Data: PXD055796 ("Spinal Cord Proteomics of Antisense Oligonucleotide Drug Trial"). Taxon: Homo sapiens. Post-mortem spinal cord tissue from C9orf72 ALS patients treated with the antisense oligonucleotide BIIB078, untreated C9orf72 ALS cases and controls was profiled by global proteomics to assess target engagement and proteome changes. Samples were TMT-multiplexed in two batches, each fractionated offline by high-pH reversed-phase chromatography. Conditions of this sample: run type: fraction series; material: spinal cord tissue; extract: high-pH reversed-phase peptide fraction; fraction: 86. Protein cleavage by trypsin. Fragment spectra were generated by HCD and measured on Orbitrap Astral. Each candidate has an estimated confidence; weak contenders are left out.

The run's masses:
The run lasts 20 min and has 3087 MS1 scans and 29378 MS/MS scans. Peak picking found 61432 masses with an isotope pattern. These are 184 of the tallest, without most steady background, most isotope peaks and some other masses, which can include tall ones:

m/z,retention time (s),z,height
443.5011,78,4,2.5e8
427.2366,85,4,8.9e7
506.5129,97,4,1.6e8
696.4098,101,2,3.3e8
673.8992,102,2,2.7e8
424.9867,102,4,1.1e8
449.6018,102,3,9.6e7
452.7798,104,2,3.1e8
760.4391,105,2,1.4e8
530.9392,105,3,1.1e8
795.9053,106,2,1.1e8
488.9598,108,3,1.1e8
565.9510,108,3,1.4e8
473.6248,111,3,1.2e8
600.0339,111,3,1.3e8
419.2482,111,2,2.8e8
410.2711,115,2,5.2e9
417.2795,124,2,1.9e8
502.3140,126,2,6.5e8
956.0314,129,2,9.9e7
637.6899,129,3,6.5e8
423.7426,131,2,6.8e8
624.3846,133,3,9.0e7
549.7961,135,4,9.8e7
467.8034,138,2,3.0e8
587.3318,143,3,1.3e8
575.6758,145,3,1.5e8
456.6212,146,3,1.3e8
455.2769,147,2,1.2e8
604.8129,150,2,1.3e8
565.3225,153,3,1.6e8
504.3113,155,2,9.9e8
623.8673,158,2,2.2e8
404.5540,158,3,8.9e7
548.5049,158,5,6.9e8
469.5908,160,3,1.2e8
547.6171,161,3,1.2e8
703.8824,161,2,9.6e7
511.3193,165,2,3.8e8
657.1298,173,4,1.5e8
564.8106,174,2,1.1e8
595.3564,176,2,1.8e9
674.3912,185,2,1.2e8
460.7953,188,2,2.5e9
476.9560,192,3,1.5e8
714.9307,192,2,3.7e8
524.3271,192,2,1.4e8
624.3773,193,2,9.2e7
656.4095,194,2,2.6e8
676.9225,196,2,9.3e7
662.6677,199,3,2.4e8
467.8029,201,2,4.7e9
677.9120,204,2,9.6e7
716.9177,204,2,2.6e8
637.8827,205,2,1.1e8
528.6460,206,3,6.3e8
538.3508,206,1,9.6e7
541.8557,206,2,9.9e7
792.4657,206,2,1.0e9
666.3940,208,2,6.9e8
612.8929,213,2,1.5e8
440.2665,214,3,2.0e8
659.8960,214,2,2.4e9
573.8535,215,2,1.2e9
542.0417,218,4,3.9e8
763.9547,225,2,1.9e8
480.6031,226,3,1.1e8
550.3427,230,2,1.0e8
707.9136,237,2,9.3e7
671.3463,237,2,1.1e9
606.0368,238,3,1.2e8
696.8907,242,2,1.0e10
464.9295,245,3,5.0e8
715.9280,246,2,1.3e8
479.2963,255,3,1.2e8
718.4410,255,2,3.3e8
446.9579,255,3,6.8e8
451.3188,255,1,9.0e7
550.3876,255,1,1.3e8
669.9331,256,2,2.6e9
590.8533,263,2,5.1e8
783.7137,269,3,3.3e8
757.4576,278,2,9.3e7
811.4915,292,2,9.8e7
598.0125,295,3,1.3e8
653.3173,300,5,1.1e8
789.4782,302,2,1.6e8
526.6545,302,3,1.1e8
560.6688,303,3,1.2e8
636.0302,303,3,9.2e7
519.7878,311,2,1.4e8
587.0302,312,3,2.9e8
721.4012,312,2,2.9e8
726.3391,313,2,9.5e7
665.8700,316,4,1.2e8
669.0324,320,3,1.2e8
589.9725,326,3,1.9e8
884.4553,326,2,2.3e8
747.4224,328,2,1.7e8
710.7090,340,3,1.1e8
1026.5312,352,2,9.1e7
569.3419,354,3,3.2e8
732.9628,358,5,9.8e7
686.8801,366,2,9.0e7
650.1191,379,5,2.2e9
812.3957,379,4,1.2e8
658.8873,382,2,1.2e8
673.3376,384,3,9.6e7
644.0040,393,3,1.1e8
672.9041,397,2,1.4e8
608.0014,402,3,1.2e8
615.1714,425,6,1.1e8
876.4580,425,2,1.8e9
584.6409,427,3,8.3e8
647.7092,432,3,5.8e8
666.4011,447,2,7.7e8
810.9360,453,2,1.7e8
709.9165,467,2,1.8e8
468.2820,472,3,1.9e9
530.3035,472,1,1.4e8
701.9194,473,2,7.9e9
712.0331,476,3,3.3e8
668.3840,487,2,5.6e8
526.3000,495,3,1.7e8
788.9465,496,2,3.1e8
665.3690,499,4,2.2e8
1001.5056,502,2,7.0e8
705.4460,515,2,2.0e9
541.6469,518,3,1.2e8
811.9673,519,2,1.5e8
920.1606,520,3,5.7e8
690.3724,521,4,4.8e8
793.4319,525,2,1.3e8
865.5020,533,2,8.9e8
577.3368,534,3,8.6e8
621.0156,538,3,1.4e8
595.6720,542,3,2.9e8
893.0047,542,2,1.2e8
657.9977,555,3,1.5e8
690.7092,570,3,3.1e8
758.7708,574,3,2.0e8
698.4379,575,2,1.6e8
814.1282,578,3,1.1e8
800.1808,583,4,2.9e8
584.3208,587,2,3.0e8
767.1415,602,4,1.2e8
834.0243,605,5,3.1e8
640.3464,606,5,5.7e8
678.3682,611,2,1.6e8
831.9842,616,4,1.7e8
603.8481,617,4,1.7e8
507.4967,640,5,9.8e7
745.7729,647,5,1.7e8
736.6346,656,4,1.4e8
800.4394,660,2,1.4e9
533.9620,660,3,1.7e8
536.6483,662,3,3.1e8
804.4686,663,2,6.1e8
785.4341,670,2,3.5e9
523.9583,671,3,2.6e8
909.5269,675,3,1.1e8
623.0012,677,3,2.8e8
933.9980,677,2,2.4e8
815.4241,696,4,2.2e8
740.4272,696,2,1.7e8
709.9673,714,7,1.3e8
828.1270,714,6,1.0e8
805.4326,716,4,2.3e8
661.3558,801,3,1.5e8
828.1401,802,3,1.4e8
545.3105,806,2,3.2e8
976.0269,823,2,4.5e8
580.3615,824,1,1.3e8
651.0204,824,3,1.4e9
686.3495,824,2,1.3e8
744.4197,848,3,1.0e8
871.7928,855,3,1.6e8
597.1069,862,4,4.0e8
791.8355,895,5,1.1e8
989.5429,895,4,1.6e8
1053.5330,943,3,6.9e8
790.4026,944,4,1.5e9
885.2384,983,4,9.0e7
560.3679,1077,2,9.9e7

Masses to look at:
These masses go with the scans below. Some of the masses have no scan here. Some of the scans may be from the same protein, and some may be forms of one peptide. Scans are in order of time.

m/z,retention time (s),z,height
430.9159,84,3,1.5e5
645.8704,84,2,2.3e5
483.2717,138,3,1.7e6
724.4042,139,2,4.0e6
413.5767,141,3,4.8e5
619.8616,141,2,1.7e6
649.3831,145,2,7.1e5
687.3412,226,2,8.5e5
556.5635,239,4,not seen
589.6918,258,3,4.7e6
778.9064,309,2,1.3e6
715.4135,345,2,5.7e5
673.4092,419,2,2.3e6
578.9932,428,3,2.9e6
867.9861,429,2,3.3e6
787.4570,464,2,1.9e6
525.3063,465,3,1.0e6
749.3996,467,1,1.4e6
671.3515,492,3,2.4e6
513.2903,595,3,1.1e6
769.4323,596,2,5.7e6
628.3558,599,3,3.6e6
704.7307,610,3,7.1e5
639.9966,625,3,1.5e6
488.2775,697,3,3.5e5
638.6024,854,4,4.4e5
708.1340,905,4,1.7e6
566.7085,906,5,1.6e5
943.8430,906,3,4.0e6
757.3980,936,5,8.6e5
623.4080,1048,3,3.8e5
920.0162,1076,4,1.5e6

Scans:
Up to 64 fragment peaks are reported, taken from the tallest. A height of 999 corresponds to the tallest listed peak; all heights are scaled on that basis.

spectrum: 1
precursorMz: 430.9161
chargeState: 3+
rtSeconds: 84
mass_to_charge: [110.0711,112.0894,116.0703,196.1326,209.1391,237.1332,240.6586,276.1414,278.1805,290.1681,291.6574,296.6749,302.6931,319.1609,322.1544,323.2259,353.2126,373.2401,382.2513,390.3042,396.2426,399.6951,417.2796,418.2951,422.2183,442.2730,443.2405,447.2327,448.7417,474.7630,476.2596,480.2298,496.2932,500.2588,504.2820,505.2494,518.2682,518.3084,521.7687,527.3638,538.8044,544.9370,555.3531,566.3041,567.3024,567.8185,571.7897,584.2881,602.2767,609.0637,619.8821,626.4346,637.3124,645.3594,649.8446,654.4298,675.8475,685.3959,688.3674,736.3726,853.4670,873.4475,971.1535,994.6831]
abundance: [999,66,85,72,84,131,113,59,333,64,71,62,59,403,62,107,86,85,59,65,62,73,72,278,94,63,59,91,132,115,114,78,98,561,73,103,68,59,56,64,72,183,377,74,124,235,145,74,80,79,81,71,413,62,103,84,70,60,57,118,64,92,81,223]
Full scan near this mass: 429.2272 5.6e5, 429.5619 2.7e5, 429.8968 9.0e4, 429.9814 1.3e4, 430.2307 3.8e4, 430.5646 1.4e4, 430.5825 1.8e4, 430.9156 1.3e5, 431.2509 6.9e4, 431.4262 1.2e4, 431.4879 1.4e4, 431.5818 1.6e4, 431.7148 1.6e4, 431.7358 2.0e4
Assignment: [TMTpro]-LHVHGGGGPR
Confidence in the match: 0.95
Protein: Basement membrane-specific heparan sulfate proteoglycan core protein (HSPG2, P98160)
Matched peaks:
mz,ion
110.07,immonium H
209.14,int HV-CO
237.13,int HV
278.18,b2 2+
319.16,y7 2+
390.30,a1
396.24,b4 2+
418.30,b1
443.24,y5
500.26,y6
527.36,a2
555.35,b2
626.43,a3
637.31,y7
654.43,b3
736.37,y8
873.45,y9

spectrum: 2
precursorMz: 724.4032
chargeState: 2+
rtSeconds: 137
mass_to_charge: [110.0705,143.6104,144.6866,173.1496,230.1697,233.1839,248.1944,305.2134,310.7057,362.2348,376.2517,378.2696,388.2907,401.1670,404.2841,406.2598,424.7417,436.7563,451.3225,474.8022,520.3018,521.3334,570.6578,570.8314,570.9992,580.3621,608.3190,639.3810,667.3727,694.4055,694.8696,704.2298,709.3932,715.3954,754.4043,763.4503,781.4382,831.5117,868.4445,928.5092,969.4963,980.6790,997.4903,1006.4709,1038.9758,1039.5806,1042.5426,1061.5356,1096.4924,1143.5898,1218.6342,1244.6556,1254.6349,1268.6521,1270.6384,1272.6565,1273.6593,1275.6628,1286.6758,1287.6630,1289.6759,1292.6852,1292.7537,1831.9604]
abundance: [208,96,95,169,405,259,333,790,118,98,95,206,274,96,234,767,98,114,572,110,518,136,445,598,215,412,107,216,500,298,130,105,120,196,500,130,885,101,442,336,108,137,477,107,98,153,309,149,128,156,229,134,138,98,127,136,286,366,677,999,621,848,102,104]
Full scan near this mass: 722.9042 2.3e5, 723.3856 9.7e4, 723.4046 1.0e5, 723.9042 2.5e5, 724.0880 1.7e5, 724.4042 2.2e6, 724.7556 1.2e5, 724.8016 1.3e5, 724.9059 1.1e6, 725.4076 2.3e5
Assignment: [TMTpro]-TNFSNEK[TMTpro]
Confidence in the match: 0.99
Protein: Acylphosphatase-2 (ACYP2, P14621)
Matched peaks:
mz,ion
305.21,intact tag
378.27,a1
406.26,b1
451.32,y1
520.30,b2
580.36,y2
639.38,a3
667.37,b3
694.41,y3
715.40,precursor-H2O 2+
754.40,b4
781.44,y4
868.44,b5
928.51,y5
969.50,a6
997.49,b6
1042.54,y6

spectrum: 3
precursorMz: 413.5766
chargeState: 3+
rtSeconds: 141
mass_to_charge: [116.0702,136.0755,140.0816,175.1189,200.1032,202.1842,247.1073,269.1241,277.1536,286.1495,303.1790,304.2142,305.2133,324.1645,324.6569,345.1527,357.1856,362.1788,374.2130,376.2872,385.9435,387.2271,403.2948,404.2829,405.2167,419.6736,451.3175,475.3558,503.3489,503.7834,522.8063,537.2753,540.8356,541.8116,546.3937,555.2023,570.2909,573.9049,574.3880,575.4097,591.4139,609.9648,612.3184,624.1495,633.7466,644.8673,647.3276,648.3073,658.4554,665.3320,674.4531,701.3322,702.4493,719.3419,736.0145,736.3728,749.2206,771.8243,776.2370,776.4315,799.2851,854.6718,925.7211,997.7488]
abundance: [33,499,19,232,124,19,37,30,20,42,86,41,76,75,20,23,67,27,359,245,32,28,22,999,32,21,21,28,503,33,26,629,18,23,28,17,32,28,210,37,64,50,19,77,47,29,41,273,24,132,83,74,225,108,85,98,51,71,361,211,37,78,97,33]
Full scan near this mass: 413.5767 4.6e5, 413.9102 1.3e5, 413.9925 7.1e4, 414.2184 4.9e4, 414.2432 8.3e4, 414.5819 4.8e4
Assignment: [TMTpro]-VVAQYAQR
Confidence in the match: 0.99
Protein: Superkiller complex protein 3 (SKIC3, Q6PGP7)
Matched peaks:
mz,ion
136.08,immonium Y
175.12,y1
200.10,int AQ
286.15,y2-NH3
303.18,y2
305.21,intact tag
324.66,y5-NH3 2+
357.19,y3-NH3
374.21,y3
376.29,a1
404.28,b1
475.36,a2
503.35,b2
537.28,y4
546.39,a3
574.39,b3
648.31,y5-NH3
665.33,y5
674.45,a4
702.45,b4
719.34,y6-NH3
736.37,y6

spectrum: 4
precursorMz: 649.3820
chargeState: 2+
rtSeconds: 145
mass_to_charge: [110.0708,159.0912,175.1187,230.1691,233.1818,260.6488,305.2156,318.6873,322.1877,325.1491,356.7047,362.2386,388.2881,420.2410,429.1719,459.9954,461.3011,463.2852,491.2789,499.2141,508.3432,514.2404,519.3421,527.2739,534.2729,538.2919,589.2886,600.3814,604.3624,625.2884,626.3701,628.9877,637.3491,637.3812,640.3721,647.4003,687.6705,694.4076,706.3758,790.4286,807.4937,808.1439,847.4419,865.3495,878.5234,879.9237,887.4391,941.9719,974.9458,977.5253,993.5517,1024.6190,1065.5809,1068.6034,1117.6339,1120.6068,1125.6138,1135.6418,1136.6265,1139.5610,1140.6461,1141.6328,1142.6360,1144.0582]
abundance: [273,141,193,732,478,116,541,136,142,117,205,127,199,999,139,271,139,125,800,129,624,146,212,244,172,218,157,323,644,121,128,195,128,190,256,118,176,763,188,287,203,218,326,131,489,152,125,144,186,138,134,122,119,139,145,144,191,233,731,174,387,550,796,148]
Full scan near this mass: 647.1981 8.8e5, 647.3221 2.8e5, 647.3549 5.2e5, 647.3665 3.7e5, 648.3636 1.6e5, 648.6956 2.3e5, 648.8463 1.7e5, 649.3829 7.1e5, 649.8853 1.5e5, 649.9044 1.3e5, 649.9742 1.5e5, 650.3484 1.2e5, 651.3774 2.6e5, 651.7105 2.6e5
Assignment: [TMTpro]-DAIGEGK[TMTpro]
Confidence in the match: 0.99
Protein: Myelin-oligodendrocyte glycoprotein (MOG, Q16653)
Matched peaks:
mz,ion
305.22,intact tag
420.24,b1
463.29,a2
491.28,b2
508.34,y2
604.36,b3
637.38,y3
640.37,precursor-H2O 2+
694.41,y4
790.43,b5
807.49,y5
847.44,b6
878.52,y6

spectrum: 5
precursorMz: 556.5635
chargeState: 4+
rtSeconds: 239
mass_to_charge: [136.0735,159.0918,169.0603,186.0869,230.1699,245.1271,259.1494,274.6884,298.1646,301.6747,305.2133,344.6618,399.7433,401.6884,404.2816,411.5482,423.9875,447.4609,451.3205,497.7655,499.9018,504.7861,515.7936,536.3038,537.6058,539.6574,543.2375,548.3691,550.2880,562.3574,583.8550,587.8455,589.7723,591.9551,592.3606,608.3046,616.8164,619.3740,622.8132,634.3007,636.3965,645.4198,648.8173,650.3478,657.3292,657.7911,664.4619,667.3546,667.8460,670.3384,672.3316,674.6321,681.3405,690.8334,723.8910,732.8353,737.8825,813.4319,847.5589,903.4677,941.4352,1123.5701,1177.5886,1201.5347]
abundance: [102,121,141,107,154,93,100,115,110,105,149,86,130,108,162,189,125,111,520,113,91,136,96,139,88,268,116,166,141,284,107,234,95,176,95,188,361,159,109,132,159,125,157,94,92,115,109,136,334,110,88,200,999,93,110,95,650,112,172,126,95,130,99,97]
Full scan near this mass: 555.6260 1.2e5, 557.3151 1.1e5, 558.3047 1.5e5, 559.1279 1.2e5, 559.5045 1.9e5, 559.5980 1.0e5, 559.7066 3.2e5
Assignment: [TMTpro]-RHVFGESDELIGQK[TMTpro]
Confidence in the match: 0.80
Other candidates: anything else (prob. 0.20)
Protein: Triosephosphate isomerase (TPI1, P60174), if the peptide is right
Matched peaks:
mz,ion
305.21,intact tag
411.55,b8 3+
451.32,y1
515.79,b6 2+
562.36,y2-NH3
608.30,b8-NH3 2+
616.82,b8 2+
619.37,y3-NH3
636.40,y3
672.33,b9-H2O 2+
681.34,b9 2+
737.88,b10 2+
813.43,y12 2+

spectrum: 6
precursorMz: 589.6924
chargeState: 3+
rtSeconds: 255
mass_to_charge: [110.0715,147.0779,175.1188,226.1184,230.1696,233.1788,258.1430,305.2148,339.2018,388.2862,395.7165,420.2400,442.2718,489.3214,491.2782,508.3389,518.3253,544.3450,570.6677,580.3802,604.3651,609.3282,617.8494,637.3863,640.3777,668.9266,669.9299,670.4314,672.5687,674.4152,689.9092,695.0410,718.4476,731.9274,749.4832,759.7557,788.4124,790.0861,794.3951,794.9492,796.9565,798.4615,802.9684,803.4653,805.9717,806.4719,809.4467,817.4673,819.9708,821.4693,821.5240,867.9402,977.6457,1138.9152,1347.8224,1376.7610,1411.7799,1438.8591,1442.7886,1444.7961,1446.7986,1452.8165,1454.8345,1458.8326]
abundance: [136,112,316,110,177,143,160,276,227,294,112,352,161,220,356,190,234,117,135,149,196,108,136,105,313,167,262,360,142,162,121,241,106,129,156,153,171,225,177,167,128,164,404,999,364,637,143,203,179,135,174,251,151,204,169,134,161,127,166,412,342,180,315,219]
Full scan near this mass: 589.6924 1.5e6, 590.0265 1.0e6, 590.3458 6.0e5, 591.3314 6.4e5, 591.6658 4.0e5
Relative to scan 4, the neutral mass is about 469.31 Da heavier. Shared peaks include scan 4's b1, b2 and b3. Shifted by that mass: scan 4's y2 to 977.65 (y6 here), y6 to 1347.82 (y10 here).
Assignment: [TMTpro]-DAIGEGK[TMTpro]VTLR
Confidence in the match: 0.99
Protein: Myelin-oligodendrocyte glycoprotein (MOG, Q16653)
Matched peaks:
mz,ion
175.12,y1
305.21,intact tag
420.24,b1
489.32,y6 2+
491.28,b2
604.37,b3
640.38,b7 2+
674.42,y10 2+
689.91,b8 2+
731.93,b9-NH3 2+
977.65,y6
1347.82,y10

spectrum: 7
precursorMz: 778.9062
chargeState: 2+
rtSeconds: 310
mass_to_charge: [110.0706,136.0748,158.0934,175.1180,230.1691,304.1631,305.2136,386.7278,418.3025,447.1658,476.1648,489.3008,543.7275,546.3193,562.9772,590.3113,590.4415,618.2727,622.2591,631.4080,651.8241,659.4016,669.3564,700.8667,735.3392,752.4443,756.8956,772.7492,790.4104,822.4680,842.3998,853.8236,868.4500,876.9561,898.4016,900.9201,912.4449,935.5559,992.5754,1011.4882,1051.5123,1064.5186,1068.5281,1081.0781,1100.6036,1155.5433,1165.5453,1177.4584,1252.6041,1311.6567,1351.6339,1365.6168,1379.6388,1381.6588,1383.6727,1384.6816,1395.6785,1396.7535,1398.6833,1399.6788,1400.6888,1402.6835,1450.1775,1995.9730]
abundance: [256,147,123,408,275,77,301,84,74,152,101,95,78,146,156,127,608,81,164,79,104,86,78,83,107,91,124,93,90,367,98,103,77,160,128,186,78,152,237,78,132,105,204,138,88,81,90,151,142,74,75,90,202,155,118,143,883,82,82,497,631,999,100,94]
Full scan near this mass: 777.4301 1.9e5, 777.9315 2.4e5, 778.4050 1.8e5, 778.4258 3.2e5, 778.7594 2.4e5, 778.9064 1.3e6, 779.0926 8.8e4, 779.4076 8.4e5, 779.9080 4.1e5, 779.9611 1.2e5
Assignment: [TMTpro]-PSGLYLGTC[Carbamidomethyl]ER
Confidence in the match: 0.99
Protein: Basement membrane-specific heparan sulfate proteoglycan core protein (HSPG2, P98160)
Matched peaks:
mz,ion
136.07,immonium Y
158.09,y1-NH3
175.12,y1
304.16,y2
305.21,intact tag
447.17,y3-NH3
489.30,b2
546.32,b3
622.26,y5
631.41,a4
659.40,b4
735.34,y6
822.47,b5
898.40,y7
935.56,b6
992.58,b7
1011.49,y8
1068.53,y9
1155.54,y10

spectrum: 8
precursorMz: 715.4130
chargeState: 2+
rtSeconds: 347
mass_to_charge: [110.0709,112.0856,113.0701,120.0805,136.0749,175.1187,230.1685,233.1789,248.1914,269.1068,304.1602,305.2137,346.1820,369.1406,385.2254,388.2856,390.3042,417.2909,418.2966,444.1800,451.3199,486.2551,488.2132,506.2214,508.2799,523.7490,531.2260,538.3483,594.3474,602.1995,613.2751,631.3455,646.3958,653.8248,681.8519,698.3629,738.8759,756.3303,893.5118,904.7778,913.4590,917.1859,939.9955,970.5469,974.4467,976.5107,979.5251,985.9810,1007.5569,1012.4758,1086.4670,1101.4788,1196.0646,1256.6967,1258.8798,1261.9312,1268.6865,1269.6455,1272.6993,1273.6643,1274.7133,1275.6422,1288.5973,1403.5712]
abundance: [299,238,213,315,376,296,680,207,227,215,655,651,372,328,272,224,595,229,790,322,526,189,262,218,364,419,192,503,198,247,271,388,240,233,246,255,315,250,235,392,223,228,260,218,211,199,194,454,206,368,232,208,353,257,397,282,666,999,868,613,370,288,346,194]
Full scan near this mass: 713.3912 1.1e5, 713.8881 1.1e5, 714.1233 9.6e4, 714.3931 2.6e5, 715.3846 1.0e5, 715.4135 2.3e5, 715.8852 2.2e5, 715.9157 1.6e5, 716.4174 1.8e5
Assignment: [TMTpro]-LVEMDSK[TMTpro]
Confidence in the match: 0.90
Protein: Superkiller complex protein 3 (SKIC3, Q6PGP7)
Matched peaks:
mz,ion
305.21,intact tag
390.30,a1
418.30,b1
451.32,y1
538.35,y2
913.46,y5
979.53,b6

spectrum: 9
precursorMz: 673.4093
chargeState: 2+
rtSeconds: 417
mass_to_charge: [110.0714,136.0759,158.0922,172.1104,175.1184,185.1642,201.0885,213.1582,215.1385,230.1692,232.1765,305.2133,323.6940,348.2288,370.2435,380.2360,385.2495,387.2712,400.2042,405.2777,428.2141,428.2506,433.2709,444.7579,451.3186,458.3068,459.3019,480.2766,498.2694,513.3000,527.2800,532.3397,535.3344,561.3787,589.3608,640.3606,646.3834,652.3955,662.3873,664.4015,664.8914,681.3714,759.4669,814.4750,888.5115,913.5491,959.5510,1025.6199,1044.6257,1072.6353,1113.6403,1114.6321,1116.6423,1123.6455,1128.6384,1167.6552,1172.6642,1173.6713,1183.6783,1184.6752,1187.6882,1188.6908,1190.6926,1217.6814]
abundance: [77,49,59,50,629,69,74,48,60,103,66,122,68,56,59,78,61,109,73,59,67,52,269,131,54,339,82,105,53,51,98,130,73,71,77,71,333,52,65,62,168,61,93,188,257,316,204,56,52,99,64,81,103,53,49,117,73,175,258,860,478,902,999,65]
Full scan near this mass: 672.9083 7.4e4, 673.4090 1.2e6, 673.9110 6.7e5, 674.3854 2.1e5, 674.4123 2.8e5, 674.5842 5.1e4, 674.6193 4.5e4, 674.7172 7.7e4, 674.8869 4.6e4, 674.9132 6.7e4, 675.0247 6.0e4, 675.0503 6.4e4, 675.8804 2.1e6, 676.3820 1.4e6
Assignment: [TMTpro]-QVGGIEALVR
Confidence in the match: 0.99
Protein: Catenin beta-1 (CTNNB1, P35222)
Matched peaks:
mz,ion
158.09,y1-NH3
175.12,y1
305.21,intact tag
370.24,y3-NH3
387.27,y3
405.28,a1
433.27,b1
458.31,y4
532.34,b2
589.36,b3
646.38,b4
664.40,precursor-H2O 2+
664.89,precursor-NH3 2+
759.47,b5
814.48,y8
888.51,b6
913.55,y9
959.55,b7
1072.64,b8

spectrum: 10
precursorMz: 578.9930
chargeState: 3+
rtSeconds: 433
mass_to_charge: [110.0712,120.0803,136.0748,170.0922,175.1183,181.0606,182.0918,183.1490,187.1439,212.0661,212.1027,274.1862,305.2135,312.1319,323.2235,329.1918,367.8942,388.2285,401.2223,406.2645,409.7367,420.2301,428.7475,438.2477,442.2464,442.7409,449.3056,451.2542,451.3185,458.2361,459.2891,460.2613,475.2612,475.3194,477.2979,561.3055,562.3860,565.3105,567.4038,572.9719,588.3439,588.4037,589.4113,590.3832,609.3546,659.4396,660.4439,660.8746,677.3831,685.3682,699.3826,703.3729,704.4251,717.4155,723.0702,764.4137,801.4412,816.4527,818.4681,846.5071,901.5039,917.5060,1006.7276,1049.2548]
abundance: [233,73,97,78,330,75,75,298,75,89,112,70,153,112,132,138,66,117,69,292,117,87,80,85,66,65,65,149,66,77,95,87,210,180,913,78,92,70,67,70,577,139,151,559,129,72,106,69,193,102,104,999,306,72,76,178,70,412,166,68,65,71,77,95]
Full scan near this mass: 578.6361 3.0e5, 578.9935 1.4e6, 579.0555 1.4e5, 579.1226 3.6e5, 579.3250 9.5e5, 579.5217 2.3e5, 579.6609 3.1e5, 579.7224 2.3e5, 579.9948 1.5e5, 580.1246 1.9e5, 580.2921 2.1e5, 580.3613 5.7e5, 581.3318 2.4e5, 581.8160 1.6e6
Assignment: [TMTpro]-TALNNTLDLSNVR
Confidence in the match: 0.99
Protein: WASH complex subunit 5 (WASHC5, Q12768)
Matched peaks:
mz,ion
175.12,y1
274.19,y2
305.21,intact tag
388.23,y3
406.26,b1
420.23,y11 3+
449.31,a2
458.24,y4-NH3
459.29,b2-H2O
475.26,y4
477.30,b2
562.39,a3
588.34,y5
590.38,b3
685.37,y6-H2O
703.37,y6
704.43,b4
801.44,b5-NH3
816.45,y7
818.47,b5
901.50,b6-H2O
917.51,y8

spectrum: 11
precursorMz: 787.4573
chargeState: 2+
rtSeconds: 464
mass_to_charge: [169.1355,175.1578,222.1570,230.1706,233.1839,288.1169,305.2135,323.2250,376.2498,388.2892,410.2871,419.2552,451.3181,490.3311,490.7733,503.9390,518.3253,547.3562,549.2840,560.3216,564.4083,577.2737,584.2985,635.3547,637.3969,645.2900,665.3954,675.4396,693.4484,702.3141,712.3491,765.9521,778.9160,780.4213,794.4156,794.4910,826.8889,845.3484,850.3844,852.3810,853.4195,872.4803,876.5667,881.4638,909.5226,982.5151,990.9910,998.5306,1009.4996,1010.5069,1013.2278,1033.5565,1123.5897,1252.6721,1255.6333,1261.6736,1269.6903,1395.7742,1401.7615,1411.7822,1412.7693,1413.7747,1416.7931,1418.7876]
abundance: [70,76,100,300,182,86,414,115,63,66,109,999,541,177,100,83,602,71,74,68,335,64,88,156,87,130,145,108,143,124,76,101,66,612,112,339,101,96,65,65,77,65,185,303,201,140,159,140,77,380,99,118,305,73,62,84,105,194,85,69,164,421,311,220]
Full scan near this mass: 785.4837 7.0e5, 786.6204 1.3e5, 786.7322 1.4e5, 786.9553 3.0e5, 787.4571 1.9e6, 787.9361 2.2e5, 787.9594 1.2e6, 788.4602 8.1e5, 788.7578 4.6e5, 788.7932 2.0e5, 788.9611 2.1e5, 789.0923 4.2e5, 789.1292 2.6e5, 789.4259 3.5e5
Assignment: [TMTpro]-NVFDTELK[TMTpro]
Confidence in the match: 0.99
Protein: Sarcoplasmic/endoplasmic reticulum calcium ATPase 2 (ATP2A2, P16615)
Matched peaks:
mz,ion
305.21,intact tag
419.26,b1
451.32,y1
490.33,a2
518.33,b2
564.41,y2
637.40,a3
665.40,b3
675.44,y3-H2O
693.45,y3
780.42,b4
794.49,y4
881.46,b5
909.52,y5
982.52,a6
1010.51,b6
1123.59,b7

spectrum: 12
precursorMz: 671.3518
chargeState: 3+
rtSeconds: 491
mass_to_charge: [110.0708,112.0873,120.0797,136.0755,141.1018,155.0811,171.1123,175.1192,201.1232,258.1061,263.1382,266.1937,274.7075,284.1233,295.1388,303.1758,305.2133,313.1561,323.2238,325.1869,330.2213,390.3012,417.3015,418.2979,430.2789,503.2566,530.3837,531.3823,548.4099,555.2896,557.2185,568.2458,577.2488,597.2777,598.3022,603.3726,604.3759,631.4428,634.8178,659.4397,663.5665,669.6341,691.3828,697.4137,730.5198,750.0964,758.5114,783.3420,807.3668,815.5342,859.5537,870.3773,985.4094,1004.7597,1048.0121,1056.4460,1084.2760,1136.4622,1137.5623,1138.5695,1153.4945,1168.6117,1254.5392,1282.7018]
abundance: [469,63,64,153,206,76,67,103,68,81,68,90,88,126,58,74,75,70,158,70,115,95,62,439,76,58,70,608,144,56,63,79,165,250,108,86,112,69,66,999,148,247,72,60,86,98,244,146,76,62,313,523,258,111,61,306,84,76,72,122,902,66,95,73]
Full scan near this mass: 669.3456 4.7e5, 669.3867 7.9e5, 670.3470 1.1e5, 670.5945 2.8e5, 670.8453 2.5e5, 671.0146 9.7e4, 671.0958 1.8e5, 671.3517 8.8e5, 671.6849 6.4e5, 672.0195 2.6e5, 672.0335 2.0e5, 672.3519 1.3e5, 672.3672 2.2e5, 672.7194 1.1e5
Assignment: [TMTpro]-LLQVTPADSGEYVC[Carbamidomethyl]R
Confidence in the match: 0.99
Protein: Basement membrane-specific heparan sulfate proteoglycan core protein (HSPG2, P98160)
Matched peaks:
mz,ion
112.09,immonium R-NH3
136.08,immonium Y
175.12,y1
201.12,int VT
263.14,int YV
284.12,int PAD
305.21,intact tag
390.30,a1
418.30,b1
531.38,b2
557.22,int PADSGE
568.25,y10-H2O 2+
577.25,y10 2+
597.28,y4
631.44,a3
659.44,b3
758.51,b4
783.34,y6
859.55,b5
870.38,y7
985.41,y8
1056.45,y9
1136.46,y10-NH3
1153.49,y10
1254.54,y11

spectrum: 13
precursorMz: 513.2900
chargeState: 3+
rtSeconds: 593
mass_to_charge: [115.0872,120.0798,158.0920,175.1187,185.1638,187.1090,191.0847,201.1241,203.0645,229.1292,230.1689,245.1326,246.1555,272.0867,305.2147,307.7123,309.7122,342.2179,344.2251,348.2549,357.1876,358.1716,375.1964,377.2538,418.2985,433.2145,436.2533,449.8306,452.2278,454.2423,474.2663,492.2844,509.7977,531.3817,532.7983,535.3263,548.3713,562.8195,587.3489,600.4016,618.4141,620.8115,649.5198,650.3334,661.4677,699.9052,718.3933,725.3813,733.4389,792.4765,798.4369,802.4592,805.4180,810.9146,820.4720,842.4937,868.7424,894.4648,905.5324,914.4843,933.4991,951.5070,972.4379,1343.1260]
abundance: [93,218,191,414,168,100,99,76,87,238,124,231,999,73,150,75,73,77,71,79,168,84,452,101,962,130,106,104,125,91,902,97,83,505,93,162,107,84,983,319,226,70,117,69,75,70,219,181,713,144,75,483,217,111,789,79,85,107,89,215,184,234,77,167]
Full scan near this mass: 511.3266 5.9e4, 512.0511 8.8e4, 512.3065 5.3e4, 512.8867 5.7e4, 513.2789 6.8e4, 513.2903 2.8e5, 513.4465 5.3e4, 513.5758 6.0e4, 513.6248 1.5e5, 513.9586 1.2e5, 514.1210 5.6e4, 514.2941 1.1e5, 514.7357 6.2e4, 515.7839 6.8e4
Assignment: [TMTpro]-LLSDSMLVEAR
Confidence in the match: 0.99
Protein: Histone deacetylase 11 (HDAC11, Q96DB2)
Matched peaks:
mz,ion
158.09,y1-NH3
175.12,y1
201.12,int LS
203.06,int SD
229.13,y2-NH3
245.13,int ML
246.16,y2
305.21,intact tag
357.19,y3-H2O
358.17,y3-NH3
375.20,y3
418.30,b1
474.27,y4
531.38,b2
587.35,y5
600.40,b3-H2O
618.41,b3
718.39,y6
733.44,b4
792.48,a5
802.46,b5-H2O
805.42,y7
820.47,b5
933.50,b6-H2O
951.51,b6

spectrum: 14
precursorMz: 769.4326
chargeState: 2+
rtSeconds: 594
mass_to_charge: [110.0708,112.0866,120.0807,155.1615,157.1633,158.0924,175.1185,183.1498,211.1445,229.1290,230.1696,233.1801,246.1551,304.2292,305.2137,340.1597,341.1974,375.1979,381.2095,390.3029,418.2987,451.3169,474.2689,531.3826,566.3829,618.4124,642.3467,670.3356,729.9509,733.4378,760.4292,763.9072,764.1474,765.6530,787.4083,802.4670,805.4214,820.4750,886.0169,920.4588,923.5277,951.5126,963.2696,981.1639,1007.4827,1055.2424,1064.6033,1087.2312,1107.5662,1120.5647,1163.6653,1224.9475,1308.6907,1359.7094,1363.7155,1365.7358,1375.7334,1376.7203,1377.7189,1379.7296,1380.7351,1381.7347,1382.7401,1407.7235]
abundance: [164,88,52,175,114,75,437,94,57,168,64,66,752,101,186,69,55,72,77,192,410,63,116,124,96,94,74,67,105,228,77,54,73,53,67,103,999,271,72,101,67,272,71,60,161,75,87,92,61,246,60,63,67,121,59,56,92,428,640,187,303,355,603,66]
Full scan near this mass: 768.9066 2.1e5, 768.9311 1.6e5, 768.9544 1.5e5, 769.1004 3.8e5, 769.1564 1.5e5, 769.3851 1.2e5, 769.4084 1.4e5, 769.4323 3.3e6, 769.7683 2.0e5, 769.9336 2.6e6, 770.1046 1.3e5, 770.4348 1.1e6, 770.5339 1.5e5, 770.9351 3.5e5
The same neutral mass as scan 13, at another charge and at about the same time. Recurring here: scan 13's b4, b5, b6, y1, y2, y3, y4 and y7.
Assignment: [TMTpro]-LLSDSMLVEAR
Confidence in the match: 0.99
Protein: Histone deacetylase 11 (HDAC11, Q96DB2)
Matched peaks:
mz,ion
112.09,immonium R-NH3
158.09,y1-NH3
175.12,y1
229.13,y2-NH3
246.16,y2
305.21,intact tag
375.20,y3
390.30,a1
418.30,b1
474.27,y4
531.38,b2
618.41,b3
733.44,b4
760.43,precursor-H2O 2+
787.41,y7-H2O
802.47,b5-H2O
805.42,y7
820.48,b5
920.46,y8
951.51,b6
1007.48,y9
1064.60,b7
1120.56,y10
1163.67,b8

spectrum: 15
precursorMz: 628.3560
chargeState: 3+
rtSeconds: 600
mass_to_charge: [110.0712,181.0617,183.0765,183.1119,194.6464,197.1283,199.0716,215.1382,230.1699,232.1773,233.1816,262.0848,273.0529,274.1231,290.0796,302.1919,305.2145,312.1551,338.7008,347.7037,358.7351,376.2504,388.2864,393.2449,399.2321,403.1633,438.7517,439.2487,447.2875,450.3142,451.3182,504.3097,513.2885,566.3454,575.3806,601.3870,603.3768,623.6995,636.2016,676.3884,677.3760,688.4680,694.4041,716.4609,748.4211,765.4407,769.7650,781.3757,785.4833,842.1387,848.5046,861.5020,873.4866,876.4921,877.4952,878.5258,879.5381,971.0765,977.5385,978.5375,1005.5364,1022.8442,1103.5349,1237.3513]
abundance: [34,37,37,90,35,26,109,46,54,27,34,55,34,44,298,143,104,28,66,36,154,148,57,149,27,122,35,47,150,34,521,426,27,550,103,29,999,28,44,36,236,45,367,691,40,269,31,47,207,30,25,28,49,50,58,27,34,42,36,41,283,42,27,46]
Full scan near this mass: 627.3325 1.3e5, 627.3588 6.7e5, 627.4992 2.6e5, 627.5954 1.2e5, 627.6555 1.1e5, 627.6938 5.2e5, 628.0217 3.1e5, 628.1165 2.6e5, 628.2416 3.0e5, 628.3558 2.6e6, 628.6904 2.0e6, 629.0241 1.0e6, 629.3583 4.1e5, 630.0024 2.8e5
Assignment: [TMTpro]-AAGVLC[Carbamidomethyl]ELAQDK[TMTpro]
Confidence in the match: 0.99
Protein: Catenin beta-1 (CTNNB1, P35222) (or a close relative)
Matched peaks:
mz,ion
262.08,int C[Carbamidomethyl]E-CO
274.12,int LC[Carbamidomethyl]
290.08,int C[Carbamidomethyl]E
305.21,intact tag
338.70,y3-H2O 2+
347.70,y3 2+
376.25,b1
403.16,int LC[Carbamidomethyl]E
447.29,b2
451.32,y1
504.31,b3
566.35,y2
575.38,a4
603.38,b4
676.39,y3-H2O
677.38,y3-NH3
688.47,a5
694.40,y3
716.46,b5
748.42,y4-NH3
765.44,y4
861.50,y5-NH3
876.49,b6
878.53,y5
977.54,a7
978.54,a7 isotope
1005.54,b7

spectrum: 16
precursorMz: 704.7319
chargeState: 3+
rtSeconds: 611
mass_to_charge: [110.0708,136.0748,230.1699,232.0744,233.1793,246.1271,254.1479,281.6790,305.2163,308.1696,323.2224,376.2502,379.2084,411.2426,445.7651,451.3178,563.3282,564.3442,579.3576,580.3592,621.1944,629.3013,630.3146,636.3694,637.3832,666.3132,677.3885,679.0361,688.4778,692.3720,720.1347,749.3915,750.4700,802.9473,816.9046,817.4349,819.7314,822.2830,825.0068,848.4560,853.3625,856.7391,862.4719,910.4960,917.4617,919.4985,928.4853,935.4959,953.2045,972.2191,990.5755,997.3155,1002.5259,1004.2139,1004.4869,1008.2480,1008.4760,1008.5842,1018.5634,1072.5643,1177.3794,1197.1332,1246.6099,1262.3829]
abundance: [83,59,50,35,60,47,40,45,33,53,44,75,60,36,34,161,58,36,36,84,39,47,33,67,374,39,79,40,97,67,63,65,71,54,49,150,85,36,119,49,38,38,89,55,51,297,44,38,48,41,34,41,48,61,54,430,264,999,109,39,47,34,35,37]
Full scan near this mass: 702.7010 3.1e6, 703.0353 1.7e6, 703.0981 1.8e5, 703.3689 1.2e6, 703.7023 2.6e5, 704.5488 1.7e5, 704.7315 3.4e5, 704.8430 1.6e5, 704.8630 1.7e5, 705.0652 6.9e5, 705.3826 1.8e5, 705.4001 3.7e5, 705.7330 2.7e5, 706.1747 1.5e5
Assignment: VAHALAEGLGVIAC[Carbamidomethyl]IGEK[TMTpro]
Confidence in the match: 0.99
Protein: Triosephosphate isomerase (TPI1, P60174)
Matched peaks:
mz,ion
110.07,immonium H
281.68,y2-H2O 2+
305.22,intact tag
308.17,b3
379.21,b4
451.32,y1
563.33,b6
580.36,y2
637.38,y3
692.37,b7
749.39,b8
750.47,y4
862.47,b9
910.50,y5
919.50,b10
990.58,a11
1018.56,b11

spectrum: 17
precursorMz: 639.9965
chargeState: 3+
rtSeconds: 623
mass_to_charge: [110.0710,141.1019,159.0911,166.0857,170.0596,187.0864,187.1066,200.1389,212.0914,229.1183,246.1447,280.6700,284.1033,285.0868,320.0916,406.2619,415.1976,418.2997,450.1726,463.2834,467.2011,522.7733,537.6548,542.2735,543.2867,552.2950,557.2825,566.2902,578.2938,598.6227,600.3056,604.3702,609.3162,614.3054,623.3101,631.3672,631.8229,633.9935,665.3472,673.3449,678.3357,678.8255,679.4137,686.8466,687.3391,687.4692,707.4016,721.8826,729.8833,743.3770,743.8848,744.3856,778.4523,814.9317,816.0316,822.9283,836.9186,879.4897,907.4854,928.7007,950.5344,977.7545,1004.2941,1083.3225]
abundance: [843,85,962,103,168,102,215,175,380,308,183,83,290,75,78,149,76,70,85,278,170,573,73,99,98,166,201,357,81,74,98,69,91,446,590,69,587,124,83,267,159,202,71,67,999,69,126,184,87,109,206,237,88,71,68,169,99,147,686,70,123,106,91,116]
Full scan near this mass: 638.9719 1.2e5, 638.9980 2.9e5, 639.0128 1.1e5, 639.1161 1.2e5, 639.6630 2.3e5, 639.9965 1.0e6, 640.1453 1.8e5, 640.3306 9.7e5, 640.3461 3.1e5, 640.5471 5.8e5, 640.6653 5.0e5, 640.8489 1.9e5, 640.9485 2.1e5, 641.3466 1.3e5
Assignment: [TMTpro]-TGPFAEHSNQLWNI
Confidence in the match: 0.99
Protein: Serine/threonine-protein phosphatase 2A activator (PTPA, Q15257)
Matched peaks:
mz,ion
110.07,immonium H
159.09,immonium W
229.12,y2-NH3
246.14,y2
406.26,b1
415.20,y3-NH3
463.28,b2
467.20,int HSNQ
522.77,b7 2+
542.27,int NQLW
557.28,b8-H2O 2+
566.29,b8 2+
614.31,b9-H2O 2+
623.31,b9 2+
633.99,precursor-H2O 3+
678.34,b10-H2O 2+
678.83,b10-NH3 2+
679.41,a4
687.34,b10 2+
707.40,b4
743.88,b11 2+
744.39,b11 2+ isotope
778.45,b5
836.92,b12 2+
879.49,a6
907.49,b6

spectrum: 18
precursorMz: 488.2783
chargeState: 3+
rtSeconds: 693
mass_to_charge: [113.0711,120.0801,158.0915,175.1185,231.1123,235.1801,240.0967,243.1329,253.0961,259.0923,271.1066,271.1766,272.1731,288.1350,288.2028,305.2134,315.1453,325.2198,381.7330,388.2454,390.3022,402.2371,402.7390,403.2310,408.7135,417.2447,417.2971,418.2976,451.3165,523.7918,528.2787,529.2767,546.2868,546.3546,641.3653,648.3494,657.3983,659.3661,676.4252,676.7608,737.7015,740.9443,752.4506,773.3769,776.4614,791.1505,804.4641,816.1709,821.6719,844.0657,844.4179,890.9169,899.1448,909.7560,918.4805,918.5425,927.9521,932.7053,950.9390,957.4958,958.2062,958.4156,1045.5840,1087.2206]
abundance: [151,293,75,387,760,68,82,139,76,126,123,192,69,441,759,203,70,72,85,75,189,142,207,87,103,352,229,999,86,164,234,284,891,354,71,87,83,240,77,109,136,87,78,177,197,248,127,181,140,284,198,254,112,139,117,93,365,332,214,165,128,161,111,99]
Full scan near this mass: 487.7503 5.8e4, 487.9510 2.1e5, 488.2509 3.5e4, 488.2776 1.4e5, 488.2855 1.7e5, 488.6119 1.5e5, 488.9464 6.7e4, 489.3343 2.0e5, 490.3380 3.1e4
Assignment: [TMTpro]-LAGQ[Ammonia-loss]FLEELR
Confidence in the match: 0.75
Other candidates: anything else (prob. 0.25)
Protein: Myelin-oligodendrocyte glycoprotein (MOG, Q16653), if the peptide is right
Matched peaks:
mz,ion
120.08,immonium F
158.09,y1-NH3
175.12,y1
240.10,int AGQ[Ammonia-loss]
271.18,y2-NH3
288.20,y2
305.21,intact tag
390.30,a1
417.24,y3
418.30,b1
528.28,y4-H2O
546.29,y4
546.35,b3
641.37,y5-H2O
659.37,y5

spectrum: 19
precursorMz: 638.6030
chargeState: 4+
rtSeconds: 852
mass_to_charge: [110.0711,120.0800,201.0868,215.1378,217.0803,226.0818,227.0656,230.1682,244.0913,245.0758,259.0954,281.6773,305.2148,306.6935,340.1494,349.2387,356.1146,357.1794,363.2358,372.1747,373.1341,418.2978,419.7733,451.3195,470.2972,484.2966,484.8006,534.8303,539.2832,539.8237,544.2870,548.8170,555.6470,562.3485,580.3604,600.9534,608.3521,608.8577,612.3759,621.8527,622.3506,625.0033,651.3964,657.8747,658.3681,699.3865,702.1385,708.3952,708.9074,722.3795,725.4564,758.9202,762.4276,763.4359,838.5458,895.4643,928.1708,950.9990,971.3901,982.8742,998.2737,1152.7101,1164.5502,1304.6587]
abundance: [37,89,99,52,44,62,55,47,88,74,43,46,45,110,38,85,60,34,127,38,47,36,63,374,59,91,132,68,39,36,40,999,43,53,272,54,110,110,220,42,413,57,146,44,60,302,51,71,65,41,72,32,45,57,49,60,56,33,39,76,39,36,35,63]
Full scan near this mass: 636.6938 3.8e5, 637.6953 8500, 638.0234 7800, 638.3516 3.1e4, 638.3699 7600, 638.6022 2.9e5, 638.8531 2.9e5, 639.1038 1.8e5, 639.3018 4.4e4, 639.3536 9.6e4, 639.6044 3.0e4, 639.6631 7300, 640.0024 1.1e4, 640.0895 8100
Assignment: [TMTpro]-LGHILEEFATLQDEAEK[TMTpro]
Confidence in the match: 0.99
Protein: N-alpha-acetyltransferase 35, NatC auxiliary subunit (NAA35, Q5VZE5)
Matched peaks:
mz,ion
110.07,immonium H
120.08,immonium F
201.09,int EA
215.14,int TL
217.08,int DE-CO
227.07,int DE-H2O
244.09,int QD
245.08,int DE
281.68,y2-H2O 2+
305.21,intact tag
306.69,b3 2+
363.24,b4 2+
372.17,int LEE
373.13,int QDE
418.30,b1
419.77,b5 2+
451.32,y1
484.30,b6 2+
548.82,b7 2+
562.35,y2-H2O
580.36,y2
612.38,b3
622.35,b8 2+
651.40,y3
657.87,b9 2+
699.39,b10-H2O 2+
708.40,b10 2+
725.46,b4
762.43,y4-H2O
838.55,b5
895.46,y5
951.00,b14 2+

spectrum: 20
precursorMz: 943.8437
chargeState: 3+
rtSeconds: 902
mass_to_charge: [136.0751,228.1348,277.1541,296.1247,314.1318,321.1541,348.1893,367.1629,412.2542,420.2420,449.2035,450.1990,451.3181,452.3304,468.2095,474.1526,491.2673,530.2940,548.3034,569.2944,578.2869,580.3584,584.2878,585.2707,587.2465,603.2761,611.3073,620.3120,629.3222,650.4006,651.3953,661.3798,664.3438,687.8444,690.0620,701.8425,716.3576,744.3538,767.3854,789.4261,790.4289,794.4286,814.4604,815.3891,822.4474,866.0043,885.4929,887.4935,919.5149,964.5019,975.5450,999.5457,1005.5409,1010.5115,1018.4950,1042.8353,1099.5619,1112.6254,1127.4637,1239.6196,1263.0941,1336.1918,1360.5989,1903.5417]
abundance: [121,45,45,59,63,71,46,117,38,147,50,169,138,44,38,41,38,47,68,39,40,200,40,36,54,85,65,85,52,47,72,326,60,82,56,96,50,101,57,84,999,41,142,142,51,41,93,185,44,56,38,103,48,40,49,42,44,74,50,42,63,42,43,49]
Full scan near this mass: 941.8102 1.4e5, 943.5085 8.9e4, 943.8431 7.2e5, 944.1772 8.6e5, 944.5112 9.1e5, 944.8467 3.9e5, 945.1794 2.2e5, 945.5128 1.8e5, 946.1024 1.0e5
Assignment: [TMTpro]-DAGIEPGPDTYLALLNAYAEK[TMTpro]
Confidence in the match: 0.99
Protein: Leucine-rich PPR motif-containing protein, mitochondrial (LRPPRC, P42704)
Matched peaks:
mz,ion
136.08,immonium Y
228.13,int LN
277.15,int YL
296.12,int PDT-H2O
314.13,int PDT
348.19,int YLA
367.16,int PGPD
412.25,int ALLN
420.24,b1
451.32,y1
468.21,int PGPDT
491.27,y6-H2O 2+
530.29,b3-H2O
548.30,b3
580.36,y2
651.40,y3
661.38,b4
790.43,b5
814.46,y4
885.49,y5
887.49,b6
999.55,y6
1112.63,y7
1239.62,b10-H2O

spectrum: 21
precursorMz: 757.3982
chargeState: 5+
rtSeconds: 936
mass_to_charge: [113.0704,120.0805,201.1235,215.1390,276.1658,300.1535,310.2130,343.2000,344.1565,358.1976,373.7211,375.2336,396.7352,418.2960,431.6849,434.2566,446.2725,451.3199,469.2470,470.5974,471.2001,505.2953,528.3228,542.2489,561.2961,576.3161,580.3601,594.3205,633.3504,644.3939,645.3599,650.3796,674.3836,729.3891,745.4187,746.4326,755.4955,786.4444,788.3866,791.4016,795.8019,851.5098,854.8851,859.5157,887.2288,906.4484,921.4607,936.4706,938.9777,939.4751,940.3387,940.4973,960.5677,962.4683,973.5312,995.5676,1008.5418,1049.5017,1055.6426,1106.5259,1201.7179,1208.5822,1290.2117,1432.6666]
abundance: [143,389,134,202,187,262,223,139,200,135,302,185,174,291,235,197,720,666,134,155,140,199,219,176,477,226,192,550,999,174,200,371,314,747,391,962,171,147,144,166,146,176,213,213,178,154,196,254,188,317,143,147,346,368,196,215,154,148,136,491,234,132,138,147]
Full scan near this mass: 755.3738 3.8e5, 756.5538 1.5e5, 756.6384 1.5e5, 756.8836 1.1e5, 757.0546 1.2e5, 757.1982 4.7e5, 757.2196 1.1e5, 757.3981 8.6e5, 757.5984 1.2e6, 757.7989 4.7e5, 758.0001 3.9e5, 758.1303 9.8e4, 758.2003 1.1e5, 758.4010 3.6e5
Assignment: [TMTpro]-EAQLLTLQNTSEFDILVIGGGATGSGC[Carbamidomethyl]ALDAVTR selected as M+1
Confidence in the match: 0.90
Protein: Glycerol-3-phosphate dehydrogenase, mitochondrial (GPD2, P43304)
Matched peaks:
mz,ion
120.08,immonium F
201.12,int VT
215.14,int LT
276.17,y2
300.15,int ALD
344.16,int QNT
375.23,y3
434.26,b1
446.27,y4
505.30,b2
561.30,y5
633.35,b3
674.38,y6
745.42,y7
746.43,b4
859.52,b5
960.57,b6
962.47,y9
1049.50,y10
1055.64,b7-H2O
1106.53,y11
1201.72,b8

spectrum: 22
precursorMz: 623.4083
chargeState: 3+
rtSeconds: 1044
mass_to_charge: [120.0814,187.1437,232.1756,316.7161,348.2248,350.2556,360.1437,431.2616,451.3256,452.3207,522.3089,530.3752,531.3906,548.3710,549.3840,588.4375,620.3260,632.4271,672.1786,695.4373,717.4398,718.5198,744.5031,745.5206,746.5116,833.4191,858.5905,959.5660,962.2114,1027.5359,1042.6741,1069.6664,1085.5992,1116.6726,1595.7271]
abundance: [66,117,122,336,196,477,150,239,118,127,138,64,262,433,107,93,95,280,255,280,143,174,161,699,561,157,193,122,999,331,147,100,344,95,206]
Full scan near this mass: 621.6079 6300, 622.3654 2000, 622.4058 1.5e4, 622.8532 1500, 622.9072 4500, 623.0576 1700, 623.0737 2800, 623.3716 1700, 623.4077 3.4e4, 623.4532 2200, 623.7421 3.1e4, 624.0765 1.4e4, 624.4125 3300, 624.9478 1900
Assignment: [TMTpro]-LITIITTLFPK[TMTpro]
Confidence in the match: 0.95
Protein: Protein furry homolog (FRY, Q5TBA9)
Matched peaks:
mz,ion
120.08,immonium F
348.22,y3 2+
451.33,y1
531.39,b2
548.37,y2
632.43,b3
695.44,y3
717.44,y10-NH3 2+
745.52,b4
858.59,b5
1042.67,b7-H2O

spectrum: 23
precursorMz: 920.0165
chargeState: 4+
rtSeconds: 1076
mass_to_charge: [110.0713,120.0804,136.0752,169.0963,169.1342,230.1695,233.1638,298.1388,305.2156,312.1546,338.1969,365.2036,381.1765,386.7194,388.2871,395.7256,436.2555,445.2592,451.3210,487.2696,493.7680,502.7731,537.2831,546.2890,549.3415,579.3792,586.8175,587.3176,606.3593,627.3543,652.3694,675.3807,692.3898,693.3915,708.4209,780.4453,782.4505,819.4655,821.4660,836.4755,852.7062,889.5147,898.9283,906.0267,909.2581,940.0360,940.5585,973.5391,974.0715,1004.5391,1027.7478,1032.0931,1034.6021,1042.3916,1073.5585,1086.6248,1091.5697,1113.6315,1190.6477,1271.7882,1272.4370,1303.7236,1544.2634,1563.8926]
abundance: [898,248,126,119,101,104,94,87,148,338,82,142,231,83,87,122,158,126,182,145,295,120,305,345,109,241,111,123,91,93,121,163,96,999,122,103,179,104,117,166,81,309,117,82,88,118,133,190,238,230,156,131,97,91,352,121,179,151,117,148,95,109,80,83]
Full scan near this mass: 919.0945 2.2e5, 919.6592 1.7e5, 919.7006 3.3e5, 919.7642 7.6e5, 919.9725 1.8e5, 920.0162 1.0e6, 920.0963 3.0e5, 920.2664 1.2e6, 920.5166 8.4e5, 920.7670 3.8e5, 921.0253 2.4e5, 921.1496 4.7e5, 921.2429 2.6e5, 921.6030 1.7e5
Assignment: [TMTpro]-MLGSPVDSVLFYAITTLHNLLLHQEGAK[TMTpro] selected as M+1
Confidence in the match: 0.99
Protein: Catenin beta-1 (CTNNB1, P35222)
Matched peaks:
mz,ion
110.07,immonium H
120.08,immonium F
136.08,immonium Y
305.22,intact tag
312.15,int PVD
436.26,b1
451.32,y1
487.27,y6 2+
549.34,b2
579.38,y3
606.36,b3
675.38,b4-H2O
693.39,b4
708.42,y4
782.45,y11 2+
836.48,y5
889.51,b6
940.04,y14 2+
973.54,y6
1004.54,b7
1032.09,y16 2+
1073.56,b8-H2O
1086.62,y7
1091.57,b8
1113.63,y17 2+
1190.65,b9
1303.72,b10
1563.89,y11

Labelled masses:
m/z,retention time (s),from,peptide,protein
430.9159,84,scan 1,[TMTpro]-LHVHGGGGPR,HSPG2
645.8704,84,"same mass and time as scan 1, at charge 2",[TMTpro]-LHVHGGGGPR,HSPG2
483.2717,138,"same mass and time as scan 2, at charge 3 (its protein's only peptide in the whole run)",[TMTpro]-TNFSNEK[TMTpro],ACYP2 (rests on one peptide)
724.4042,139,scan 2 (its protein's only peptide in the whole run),[TMTpro]-TNFSNEK[TMTpro],ACYP2 (rests on one peptide)
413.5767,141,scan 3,[TMTpro]-VVAQYAQR,SKIC3
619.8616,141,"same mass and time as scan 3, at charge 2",[TMTpro]-VVAQYAQR,SKIC3
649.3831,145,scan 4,[TMTpro]-DAIGEGK[TMTpro],MOG
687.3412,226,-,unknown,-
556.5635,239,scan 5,[TMTpro]-RHVFGESDELIGQK[TMTpro] (uncertain),"TPI1, if the peptide is right"
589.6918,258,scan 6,[TMTpro]-DAIGEGK[TMTpro]VTLR,MOG
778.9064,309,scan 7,[TMTpro]-PSGLYLGTC[Carbamidomethyl]ER,HSPG2
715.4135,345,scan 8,[TMTpro]-LVEMDSK[TMTpro],SKIC3
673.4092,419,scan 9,[TMTpro]-QVGGIEALVR,CTNNB1
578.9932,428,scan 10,[TMTpro]-TALNNTLDLSNVR,WASHC5
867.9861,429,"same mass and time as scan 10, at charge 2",[TMTpro]-TALNNTLDLSNVR,WASHC5
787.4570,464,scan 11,[TMTpro]-NVFDTELK[TMTpro],ATP2A2
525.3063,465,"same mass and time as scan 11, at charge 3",[TMTpro]-NVFDTELK[TMTpro],ATP2A2
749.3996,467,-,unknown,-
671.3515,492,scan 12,[TMTpro]-LLQVTPADSGEYVC[Carbamidomethyl]R,HSPG2
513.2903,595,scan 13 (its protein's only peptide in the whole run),[TMTpro]-LLSDSMLVEAR,HDAC11 (rests on one peptide)
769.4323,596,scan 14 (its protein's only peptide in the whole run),[TMTpro]-LLSDSMLVEAR,HDAC11 (rests on one peptide)
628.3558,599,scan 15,[TMTpro]-AAGVLC[Carbamidomethyl]ELAQDK[TMTpro],CTNNB1 (or a close relative)
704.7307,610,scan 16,VAHALAEGLGVIAC[Carbamidomethyl]IGEK[TMTpro],TPI1
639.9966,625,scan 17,[TMTpro]-TGPFAEHSNQLWNI,PTPA
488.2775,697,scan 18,[TMTpro]-LAGQ[Ammonia-loss]FLEELR (uncertain),"MOG, if the peptide is right"
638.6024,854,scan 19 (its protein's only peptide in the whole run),[TMTpro]-LGHILEEFATLQDEAEK[TMTpro],NAA35 (rests on one peptide)
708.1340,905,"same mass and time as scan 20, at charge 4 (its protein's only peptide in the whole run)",[TMTpro]-DAGIEPGPDTYLALLNAYAEK[TMTpro],LRPPRC (rests on one peptide)
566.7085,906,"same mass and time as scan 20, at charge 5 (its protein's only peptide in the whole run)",[TMTpro]-DAGIEPGPDTYLALLNAYAEK[TMTpro],LRPPRC (rests on one peptide)
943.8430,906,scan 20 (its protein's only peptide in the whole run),[TMTpro]-DAGIEPGPDTYLALLNAYAEK[TMTpro],LRPPRC (rests on one peptide)
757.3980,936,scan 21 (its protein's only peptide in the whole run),[TMTpro]-EAQLLTLQNTSEFDILVIGGGATGSGC[Carbamidomethyl]ALDAVTR selected as M+1,GPD2 (rests on one peptide)
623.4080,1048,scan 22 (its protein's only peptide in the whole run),[TMTpro]-LITIITTLFPK[TMTpro],FRY (rests on one peptide)
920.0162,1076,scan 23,[TMTpro]-MLGSPVDSVLFYAITTLHNLLLHQEGAK[TMTpro] selected as M+1,CTNNB1

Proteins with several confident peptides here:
- Scans 1, 7 and 12: 3 peptides of Basement membrane-specific heparan sulfate proteoglycan core protein (HSPG2, P98160). These scans cover residues 1148-1158, 1948-1957 and 2490-2504 of its 4391 residues.
- Scans 3 and 8: 2 peptides of Superkiller complex protein 3 (SKIC3, Q6PGP7). These scans cover residues 264-270 and 1202-1209 of its 1564 residues.
- Scans 4 and 6: 2 peptides of Myelin-oligodendrocyte glycoprotein (MOG, Q16653). These scans cover residues 103-113 of its 247 residues. Scan 18 may belong here too.
- Scans 9, 15 and 23: 3 peptides of Catenin beta-1 (CTNNB1, P35222). These scans cover residues 243-270, 440-449 and 614-625 of its 781 residues. 1 of the peptides could also come from a close relative.